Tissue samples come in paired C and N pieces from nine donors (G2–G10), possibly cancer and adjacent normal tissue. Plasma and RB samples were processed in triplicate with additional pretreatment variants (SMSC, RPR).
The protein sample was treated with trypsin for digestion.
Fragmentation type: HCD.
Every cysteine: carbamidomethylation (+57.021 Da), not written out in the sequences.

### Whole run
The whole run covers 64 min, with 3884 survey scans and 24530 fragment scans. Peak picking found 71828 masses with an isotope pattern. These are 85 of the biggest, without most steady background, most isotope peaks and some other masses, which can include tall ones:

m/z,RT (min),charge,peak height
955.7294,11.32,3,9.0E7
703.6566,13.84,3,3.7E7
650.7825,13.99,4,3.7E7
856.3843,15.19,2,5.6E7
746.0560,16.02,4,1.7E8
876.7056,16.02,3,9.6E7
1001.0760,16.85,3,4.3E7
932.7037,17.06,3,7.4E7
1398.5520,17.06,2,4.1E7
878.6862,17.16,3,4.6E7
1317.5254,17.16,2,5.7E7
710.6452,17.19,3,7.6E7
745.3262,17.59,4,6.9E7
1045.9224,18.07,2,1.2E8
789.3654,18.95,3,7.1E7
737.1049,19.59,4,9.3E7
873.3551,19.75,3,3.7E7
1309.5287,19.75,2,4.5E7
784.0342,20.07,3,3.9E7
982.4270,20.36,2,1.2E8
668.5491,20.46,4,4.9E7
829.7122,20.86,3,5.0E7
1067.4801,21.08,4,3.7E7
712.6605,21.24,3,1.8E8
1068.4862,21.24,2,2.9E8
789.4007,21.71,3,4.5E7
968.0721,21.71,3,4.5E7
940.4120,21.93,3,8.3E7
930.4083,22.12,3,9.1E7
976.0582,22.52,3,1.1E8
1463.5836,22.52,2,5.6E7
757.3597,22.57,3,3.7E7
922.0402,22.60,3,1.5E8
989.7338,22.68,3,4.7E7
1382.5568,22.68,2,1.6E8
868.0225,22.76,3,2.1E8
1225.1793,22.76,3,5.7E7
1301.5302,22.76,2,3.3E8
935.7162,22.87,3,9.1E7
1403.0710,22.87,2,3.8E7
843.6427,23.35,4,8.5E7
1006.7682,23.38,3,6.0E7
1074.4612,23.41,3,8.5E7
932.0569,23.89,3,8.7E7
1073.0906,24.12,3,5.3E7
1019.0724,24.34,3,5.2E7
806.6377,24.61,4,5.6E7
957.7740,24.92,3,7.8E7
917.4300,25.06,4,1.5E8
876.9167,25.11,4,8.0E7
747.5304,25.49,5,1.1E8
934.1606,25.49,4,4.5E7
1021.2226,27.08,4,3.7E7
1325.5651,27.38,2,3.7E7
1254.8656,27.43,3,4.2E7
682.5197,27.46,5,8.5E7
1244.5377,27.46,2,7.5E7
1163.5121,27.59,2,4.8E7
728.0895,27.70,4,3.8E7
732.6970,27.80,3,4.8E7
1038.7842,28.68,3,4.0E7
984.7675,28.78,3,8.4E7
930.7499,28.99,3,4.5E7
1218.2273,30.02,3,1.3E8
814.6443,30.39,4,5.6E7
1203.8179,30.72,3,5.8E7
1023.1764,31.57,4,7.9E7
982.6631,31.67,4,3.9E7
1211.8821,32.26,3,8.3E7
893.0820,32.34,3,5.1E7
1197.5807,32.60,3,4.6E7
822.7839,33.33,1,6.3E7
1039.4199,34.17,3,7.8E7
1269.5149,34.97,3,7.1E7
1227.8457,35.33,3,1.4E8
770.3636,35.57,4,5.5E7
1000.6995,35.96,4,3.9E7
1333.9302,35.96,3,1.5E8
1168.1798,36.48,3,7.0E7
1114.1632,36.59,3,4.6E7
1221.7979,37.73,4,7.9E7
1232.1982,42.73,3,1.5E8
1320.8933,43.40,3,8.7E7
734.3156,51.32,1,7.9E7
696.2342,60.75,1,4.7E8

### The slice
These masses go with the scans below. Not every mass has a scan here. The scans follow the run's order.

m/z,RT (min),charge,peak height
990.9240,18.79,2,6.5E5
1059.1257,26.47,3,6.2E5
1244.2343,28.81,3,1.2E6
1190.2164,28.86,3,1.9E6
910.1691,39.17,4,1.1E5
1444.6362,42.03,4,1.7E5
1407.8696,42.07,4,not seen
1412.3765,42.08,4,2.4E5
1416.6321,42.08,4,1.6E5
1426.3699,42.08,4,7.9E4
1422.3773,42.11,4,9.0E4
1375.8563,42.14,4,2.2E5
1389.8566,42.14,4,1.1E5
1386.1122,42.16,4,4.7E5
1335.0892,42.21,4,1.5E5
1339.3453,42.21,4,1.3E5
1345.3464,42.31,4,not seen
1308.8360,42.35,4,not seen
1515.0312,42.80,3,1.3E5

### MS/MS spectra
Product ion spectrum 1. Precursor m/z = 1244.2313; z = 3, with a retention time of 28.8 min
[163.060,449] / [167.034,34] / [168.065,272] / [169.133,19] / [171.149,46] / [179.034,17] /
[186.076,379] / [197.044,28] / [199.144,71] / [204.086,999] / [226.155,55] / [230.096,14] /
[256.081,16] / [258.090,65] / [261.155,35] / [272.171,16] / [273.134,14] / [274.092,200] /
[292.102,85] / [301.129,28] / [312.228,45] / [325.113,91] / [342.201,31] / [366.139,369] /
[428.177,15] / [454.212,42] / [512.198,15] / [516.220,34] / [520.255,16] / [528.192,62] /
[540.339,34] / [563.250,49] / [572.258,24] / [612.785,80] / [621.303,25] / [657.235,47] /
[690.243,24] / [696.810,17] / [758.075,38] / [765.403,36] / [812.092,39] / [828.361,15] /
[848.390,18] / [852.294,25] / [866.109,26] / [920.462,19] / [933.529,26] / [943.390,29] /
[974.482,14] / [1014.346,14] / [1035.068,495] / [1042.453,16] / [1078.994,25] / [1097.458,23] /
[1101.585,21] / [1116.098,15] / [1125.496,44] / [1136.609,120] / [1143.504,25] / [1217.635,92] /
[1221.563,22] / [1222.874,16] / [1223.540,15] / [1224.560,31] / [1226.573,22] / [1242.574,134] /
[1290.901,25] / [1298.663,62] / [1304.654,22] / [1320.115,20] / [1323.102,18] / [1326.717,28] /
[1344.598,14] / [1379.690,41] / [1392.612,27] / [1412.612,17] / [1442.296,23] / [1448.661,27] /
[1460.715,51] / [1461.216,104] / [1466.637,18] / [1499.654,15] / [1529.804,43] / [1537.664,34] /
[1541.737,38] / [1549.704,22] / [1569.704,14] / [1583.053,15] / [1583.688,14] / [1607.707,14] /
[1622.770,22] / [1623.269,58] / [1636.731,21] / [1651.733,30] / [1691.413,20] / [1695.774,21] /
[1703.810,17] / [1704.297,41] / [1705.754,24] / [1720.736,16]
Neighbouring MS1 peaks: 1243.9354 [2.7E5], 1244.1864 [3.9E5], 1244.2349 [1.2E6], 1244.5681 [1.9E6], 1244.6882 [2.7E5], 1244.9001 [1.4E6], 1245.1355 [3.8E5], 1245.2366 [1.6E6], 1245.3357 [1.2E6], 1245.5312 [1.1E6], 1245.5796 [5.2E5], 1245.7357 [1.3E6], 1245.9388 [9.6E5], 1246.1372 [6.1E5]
Peak identities: [(168.07, "ox HexNAc-2H2O"), (171.15, "a2"), (186.08, "ox HexNAc-H2O"), (199.14, "b2"), (204.09, "ox HexNAc"), (226.16, "internal-PK"), (261.16, "y2"), (312.23, "b3"), (342.20, "internal-LLD"), (366.14, "ox HexHexNAc"), (520.26, "y4"), (528.19, "ox Hex2HexNAc"), (540.34, "b5"), (621.30, "y5"), (758.08, "Y2+++"), (812.09, "Y3+++"), (866.11, "Y4+++"), (933.53, "Y0++"), (1035.07, "Y1++"), (1136.61, "Y2++"), (1217.64, "Y3++"), (1298.66, "Y4++"), (1326.72, "y12"), (1379.69, "Y5++")]
ID: VVLLDPKPVANVTCVNK plus an N-glycan near 1865 Da; its composition is open (confidence 0.90)

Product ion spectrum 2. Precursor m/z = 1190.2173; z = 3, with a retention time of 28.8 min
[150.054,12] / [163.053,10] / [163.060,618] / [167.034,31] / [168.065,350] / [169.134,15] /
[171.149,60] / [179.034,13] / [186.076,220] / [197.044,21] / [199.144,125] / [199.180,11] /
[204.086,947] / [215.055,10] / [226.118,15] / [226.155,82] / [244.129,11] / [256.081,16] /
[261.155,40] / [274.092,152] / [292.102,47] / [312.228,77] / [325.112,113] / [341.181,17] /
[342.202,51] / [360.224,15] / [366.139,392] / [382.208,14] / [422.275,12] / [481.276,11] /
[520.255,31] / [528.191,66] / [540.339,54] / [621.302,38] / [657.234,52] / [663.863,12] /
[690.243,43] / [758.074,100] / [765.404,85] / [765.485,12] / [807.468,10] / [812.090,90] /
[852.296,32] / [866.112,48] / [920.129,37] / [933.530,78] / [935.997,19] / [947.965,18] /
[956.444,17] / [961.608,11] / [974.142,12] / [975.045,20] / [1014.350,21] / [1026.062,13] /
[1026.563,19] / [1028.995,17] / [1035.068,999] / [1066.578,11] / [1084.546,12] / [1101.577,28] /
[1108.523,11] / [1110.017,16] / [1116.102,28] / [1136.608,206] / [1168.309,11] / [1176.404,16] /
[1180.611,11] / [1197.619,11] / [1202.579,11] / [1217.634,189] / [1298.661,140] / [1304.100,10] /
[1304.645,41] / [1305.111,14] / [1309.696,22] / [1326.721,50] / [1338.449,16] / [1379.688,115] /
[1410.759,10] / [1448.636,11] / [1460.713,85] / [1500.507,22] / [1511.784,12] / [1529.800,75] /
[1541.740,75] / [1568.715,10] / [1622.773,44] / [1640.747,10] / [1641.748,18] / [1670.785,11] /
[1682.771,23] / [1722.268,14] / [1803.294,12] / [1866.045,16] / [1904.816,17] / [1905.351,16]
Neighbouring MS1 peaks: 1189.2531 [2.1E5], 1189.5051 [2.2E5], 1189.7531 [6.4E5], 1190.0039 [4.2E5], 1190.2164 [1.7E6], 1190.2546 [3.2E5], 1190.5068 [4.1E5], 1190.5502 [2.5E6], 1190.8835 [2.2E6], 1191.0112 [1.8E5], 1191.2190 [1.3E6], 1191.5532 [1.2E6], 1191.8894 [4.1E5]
Peak identities: [(168.07, "ox HexNAc-2H2O"), (171.15, "a2"), (186.08, "ox HexNAc-H2O"), (199.14, "b2"), (204.09, "ox HexNAc"), (226.16, "internal-PK"), (244.13, "y2-NH3"), (261.16, "y2"), (312.23, "b3"), (341.18, "internal-DPK"), (342.20, "internal-LLD"), (360.22, "y3"), (366.14, "ox HexHexNAc"), (382.21, "internal-PVAN"), (422.28, "internal-PKPV"), (481.28, "internal-PVANV"), (520.26, "y4"), (528.19, "ox Hex2HexNAc"), (540.34, "b5"), (621.30, "y5"), (663.86, "y12++"), (758.07, "Y2+++"), (765.49, "b7"), (812.09, "Y3+++"), (866.11, "Y4+++"), (920.13, "Y5+++"), (933.53, "Y0++"), (961.61, "b9"), (1035.07, "Y1++"), (1084.55, "y10-NH3"), (1101.58, "y10"), (1136.61, "Y2++"), (1217.63, "Y3++"), (1298.66, "Y4++"), (1309.70, "y12-NH3"), (1326.72, "y12"), (1379.69, "Y5++"), (1866.05, "Y0")]
ID: VVLLDPKPVANVTCVNK, glycosylated (about 1703 Da of glycan, composition uncertain) (confidence 0.90)

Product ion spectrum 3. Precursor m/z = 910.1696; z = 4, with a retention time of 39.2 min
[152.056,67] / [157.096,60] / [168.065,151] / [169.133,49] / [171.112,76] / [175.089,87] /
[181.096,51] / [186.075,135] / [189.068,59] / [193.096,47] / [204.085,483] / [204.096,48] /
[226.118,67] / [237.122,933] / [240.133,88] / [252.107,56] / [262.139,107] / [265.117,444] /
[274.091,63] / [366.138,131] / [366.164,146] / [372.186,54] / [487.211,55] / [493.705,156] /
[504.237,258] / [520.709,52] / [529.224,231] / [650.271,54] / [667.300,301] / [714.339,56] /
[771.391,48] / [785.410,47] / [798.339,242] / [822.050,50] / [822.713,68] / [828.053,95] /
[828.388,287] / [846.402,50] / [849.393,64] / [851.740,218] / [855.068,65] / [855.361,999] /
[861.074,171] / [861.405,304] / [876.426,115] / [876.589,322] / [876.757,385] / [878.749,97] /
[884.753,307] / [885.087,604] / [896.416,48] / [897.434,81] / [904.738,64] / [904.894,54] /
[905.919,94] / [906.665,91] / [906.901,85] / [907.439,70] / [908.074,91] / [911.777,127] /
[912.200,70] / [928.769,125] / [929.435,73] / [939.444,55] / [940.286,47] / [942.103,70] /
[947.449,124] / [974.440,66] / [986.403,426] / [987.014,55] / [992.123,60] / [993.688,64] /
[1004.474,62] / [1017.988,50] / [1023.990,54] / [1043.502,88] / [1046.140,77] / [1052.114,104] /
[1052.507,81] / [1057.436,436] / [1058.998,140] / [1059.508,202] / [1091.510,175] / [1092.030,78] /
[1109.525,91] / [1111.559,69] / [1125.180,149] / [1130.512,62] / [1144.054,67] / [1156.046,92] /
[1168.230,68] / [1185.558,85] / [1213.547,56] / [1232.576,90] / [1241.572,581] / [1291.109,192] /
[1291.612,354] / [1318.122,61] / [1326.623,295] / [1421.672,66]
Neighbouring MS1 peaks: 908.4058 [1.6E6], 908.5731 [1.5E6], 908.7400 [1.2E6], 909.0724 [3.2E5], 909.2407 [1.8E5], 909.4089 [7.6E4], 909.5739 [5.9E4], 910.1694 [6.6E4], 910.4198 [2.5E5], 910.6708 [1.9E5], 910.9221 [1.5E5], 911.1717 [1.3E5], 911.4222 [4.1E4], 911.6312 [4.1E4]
Peak identities: [(157.10, "internal-GV"), (171.11, "internal-VA"), (189.07, "internal-MG"), (237.12, "a2"), (252.11, "internal-HN"), (262.14, "y2"), (265.12, "b2"), (366.16, "b3"), (372.19, "y3-H2O"), (487.21, "y4-NH3"), (493.71, "y8++"), (504.24, "y4"), (520.71, "y9-NH3++"), (529.22, "y9++"), (650.27, "y5-NH3"), (667.30, "y5"), (798.34, "y6"), (828.05, "b23+++"), (855.36, "y7"), (861.07, "b24+++"), (861.41, "b24+++ iso1"), (884.75, "b25+++"), (885.09, "b25+++ iso1"), (896.42, "y24+++"), (947.45, "b27+++"), (986.40, "y8"), (1017.99, "b18-H2O++"), (1057.44, "y9"), (1091.51, "b19++"), (1125.18, "y31+++"), (1156.05, "b20++"), (1232.58, "b23-H2O++"), (1241.57, "b23++"), (1291.11, "b24++"), (1291.61, "b24++ iso1"), (1318.12, "b25-NH3++"), (1326.62, "b25++")]
ID: TYTPSDGTQKVTYLVHNFEEGGGVAMGMYNQDK (confidence 0.90)

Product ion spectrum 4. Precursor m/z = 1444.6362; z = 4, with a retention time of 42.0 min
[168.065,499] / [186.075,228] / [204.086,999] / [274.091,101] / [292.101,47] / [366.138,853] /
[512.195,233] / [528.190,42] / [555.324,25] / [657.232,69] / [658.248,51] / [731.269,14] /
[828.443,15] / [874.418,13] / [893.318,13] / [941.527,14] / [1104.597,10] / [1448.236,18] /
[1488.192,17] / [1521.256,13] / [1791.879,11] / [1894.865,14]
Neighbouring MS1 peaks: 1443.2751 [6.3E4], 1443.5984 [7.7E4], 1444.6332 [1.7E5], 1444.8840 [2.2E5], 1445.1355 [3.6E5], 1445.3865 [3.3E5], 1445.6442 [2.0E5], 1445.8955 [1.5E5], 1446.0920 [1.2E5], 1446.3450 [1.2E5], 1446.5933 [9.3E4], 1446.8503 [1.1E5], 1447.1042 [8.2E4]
Peak identities: none
ID: unassigned

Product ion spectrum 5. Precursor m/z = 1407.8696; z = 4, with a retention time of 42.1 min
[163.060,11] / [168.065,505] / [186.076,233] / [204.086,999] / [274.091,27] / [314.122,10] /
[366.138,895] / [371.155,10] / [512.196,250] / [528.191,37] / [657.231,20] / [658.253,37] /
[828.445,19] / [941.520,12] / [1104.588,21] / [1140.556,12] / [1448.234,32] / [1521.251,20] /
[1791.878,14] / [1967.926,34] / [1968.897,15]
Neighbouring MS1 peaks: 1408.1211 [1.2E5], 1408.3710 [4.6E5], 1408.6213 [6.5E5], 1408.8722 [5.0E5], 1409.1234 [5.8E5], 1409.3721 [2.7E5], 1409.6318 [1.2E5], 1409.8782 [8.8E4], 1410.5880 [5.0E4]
Peak identities: none
ID: unidentified

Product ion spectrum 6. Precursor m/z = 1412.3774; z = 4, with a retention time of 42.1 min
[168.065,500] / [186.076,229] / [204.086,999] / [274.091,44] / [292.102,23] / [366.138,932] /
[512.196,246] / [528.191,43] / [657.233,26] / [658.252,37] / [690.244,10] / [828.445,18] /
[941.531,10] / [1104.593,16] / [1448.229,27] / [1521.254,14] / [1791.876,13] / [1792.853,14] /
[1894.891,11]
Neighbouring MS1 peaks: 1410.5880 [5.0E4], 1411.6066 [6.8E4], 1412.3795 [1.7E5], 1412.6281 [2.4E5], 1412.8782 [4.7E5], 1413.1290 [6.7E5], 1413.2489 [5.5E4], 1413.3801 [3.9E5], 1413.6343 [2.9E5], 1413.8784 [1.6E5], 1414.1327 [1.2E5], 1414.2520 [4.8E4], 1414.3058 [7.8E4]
Peak identities: none
ID: unknown

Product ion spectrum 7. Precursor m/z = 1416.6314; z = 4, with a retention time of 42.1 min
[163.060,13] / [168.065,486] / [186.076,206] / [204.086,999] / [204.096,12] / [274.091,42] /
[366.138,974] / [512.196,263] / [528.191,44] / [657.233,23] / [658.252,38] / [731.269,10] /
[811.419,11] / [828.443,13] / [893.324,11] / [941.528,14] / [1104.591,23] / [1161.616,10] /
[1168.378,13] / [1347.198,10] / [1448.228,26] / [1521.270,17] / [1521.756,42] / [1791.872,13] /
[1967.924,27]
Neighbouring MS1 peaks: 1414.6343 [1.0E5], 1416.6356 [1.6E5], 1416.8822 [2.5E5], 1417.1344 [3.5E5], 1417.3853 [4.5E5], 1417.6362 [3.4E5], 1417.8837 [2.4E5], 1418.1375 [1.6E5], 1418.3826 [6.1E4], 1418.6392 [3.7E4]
Peak identities: none
ID: no reliable match

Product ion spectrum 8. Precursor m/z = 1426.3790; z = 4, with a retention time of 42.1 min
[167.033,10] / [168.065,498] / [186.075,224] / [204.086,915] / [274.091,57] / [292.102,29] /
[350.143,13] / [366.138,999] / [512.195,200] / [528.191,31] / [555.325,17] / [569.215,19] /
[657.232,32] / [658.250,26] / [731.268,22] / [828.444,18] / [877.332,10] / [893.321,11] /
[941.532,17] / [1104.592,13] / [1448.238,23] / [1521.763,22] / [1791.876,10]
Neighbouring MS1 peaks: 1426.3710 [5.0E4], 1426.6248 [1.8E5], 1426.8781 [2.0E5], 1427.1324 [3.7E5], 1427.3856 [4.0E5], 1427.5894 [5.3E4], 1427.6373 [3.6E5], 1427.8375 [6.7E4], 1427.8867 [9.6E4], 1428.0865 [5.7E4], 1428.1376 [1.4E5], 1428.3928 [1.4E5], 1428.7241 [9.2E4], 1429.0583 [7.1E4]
Peak identities: none
ID: unassigned

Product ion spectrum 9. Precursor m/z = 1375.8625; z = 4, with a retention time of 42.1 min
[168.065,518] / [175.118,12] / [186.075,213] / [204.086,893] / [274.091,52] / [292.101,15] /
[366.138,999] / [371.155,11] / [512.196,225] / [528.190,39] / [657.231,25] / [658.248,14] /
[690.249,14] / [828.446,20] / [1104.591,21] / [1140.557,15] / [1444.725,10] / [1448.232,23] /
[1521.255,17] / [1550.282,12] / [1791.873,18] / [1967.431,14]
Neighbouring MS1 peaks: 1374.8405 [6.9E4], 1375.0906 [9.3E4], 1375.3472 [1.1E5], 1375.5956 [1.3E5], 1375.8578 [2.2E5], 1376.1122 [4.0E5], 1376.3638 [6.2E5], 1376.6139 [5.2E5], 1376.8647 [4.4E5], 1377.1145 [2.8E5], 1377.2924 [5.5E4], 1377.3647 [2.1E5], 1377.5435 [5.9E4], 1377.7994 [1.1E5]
Peak identities: none
ID: unidentified

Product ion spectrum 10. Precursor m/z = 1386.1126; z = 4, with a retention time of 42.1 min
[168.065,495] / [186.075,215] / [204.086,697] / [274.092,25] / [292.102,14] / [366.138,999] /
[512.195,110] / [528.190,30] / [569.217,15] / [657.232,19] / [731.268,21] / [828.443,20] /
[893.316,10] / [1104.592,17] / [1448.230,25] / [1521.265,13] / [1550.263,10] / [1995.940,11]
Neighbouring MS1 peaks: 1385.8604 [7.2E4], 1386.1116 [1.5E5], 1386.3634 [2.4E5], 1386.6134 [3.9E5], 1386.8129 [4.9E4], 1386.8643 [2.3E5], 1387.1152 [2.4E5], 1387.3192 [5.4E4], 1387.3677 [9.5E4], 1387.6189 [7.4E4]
Peak identities: none
ID: unidentified

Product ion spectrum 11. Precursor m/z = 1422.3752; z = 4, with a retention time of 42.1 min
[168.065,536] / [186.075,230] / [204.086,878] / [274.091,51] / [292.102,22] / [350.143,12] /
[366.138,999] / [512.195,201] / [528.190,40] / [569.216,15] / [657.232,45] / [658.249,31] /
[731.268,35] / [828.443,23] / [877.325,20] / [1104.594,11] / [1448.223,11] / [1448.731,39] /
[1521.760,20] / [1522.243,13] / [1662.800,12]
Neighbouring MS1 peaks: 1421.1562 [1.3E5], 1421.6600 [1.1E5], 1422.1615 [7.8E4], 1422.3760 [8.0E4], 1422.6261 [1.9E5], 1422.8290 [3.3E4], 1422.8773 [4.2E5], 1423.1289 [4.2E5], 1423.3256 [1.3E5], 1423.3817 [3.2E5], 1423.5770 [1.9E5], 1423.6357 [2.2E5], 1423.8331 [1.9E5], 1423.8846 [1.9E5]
Peak identities: none
ID: unassigned

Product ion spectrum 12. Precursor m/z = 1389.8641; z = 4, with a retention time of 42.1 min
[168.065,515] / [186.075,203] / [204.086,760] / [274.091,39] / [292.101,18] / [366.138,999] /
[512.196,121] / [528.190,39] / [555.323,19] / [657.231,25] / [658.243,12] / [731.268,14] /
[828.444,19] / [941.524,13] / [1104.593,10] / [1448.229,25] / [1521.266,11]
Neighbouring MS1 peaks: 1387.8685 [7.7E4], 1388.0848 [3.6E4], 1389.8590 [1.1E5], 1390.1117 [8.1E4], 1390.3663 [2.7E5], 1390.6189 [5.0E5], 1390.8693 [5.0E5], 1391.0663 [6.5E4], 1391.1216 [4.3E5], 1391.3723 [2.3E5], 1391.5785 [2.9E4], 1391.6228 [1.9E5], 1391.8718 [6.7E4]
Peak identities: none
ID: unknown

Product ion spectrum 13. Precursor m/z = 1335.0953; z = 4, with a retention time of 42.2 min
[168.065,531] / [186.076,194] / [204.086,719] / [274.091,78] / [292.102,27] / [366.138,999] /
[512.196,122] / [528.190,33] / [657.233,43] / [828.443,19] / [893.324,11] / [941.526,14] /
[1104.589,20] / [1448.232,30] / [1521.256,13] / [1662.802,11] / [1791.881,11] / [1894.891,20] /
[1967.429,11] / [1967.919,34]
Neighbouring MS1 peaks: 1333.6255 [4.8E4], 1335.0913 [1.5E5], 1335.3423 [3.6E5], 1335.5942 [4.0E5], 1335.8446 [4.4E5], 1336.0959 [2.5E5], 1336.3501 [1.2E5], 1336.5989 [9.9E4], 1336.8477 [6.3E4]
Peak identities: none
ID: not identified

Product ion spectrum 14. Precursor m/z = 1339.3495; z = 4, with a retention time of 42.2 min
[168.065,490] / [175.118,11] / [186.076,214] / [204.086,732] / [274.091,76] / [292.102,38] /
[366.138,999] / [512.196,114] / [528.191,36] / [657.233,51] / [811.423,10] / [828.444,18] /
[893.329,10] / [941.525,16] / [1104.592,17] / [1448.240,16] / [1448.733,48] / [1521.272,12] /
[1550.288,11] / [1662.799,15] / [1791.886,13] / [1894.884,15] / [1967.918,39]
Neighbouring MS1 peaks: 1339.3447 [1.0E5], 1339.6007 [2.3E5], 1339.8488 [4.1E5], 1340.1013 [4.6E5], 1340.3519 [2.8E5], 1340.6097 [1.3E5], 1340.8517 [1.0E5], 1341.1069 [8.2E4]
Peak identities: none
ID: unknown

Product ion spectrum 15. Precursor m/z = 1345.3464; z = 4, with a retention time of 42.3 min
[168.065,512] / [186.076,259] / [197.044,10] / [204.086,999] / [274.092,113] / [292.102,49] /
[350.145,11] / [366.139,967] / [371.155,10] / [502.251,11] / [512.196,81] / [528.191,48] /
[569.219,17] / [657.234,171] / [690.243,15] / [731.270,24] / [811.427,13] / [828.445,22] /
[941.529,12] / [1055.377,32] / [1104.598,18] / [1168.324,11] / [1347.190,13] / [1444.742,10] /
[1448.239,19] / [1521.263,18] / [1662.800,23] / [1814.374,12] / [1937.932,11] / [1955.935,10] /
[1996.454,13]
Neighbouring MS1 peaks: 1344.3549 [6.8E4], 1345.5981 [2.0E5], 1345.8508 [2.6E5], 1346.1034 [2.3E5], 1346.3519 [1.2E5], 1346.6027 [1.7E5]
Peak identities: [(168.07, "ox HexNAc-2H2O"), (186.08, "ox HexNAc-H2O"), (204.09, "ox HexNAc"), (366.14, "ox HexHexNAc"), (371.16, "b4-H2O"), (502.25, "b5"), (512.20, "ox HexHexNAcFuc"), (528.19, "ox Hex2HexNAc"), (811.43, "b8-NH3"), (828.45, "b8"), (941.53, "b9"), (1104.60, "b10"), (1444.74, "b14"), (1448.24, "Y1++"), (1521.26, "Y1+Fuc++")]
ID: SDSVILNVLYGPDAPTISPLNTSYR plus an N-glycan near 2686 Da; its composition is open (confidence 0.90)

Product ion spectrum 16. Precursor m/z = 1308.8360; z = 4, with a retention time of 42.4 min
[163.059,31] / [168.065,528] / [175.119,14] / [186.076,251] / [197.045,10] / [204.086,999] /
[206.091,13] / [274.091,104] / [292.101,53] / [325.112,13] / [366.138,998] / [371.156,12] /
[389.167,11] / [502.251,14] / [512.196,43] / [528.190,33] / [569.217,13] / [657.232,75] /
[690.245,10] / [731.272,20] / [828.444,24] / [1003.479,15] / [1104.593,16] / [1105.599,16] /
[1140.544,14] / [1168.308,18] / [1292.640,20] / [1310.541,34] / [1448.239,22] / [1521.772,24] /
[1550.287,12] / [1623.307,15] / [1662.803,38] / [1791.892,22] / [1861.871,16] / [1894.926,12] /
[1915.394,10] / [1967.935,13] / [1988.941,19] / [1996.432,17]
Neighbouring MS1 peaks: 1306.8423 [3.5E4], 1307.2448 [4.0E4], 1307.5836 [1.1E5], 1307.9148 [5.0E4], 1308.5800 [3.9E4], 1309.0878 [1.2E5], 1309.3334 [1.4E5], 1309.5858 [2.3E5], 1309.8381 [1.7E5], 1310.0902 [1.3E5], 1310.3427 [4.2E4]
Peak identities: none
ID: unidentified

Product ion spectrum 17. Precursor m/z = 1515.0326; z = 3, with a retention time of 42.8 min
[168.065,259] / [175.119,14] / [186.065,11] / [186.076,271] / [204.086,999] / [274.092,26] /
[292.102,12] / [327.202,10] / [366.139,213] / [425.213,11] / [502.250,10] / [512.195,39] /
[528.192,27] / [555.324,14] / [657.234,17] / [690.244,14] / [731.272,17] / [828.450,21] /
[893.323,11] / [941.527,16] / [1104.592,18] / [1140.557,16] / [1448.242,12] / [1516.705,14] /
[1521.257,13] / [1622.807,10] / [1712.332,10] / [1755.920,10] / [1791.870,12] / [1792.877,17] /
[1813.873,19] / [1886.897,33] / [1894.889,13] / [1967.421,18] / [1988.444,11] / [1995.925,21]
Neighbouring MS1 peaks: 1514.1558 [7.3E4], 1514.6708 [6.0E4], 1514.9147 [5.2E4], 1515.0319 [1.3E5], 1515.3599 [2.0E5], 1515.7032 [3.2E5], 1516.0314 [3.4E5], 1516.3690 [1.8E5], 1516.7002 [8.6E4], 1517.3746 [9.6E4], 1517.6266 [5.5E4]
Peak identities: [(168.07, "ox HexNAc-2H2O"), (175.12, "y1"), (186.08, "ox HexNAc-H2O"), (204.09, "ox HexNAc"), (327.20, "internal-LNV"), (366.14, "ox HexHexNAc"), (425.21, "y3"), (502.25, "b5"), (512.20, "ox HexHexNAcFuc"), (528.19, "ox Hex2HexNAc"), (828.45, "b8"), (941.53, "b9"), (1104.59, "b10"), (1448.24, "Y1++"), (1521.26, "Y1+Fuc++"), (1622.81, "Y2+Fuc++"), (1755.92, "b17")]
ID: SDSVILNVLYGPDAPTISPLNTSYR plus an N-glycan near 1851 Da; its composition is open (confidence 0.90)

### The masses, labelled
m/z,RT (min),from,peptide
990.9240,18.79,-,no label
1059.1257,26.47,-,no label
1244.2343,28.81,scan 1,VVLLDPKPVANVTCVNK carrying about 1865 Da of N-glycan of unsettled composition
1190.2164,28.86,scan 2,"VVLLDPKPVANVTCVNK with an N-glycan of about 1703 Da, composition not settled"
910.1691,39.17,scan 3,TYTPSDGTQKVTYLVHNFEEGGGVAMGMYNQDK
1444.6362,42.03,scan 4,no label
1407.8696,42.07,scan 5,no label
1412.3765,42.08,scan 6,no label
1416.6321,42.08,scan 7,no label
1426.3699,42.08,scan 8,no label
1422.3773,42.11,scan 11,no label
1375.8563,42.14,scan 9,no label
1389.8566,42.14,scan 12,no label
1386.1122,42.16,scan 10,no label
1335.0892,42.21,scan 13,no label
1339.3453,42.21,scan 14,no label
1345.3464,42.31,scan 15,SDSVILNVLYGPDAPTISPLNTSYR carrying about 2686 Da of N-glycan of unsettled composition
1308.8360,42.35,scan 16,no label
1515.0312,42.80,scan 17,"SDSVILNVLYGPDAPTISPLNTSYR with an N-glycan of about 1851 Da, composition not settled"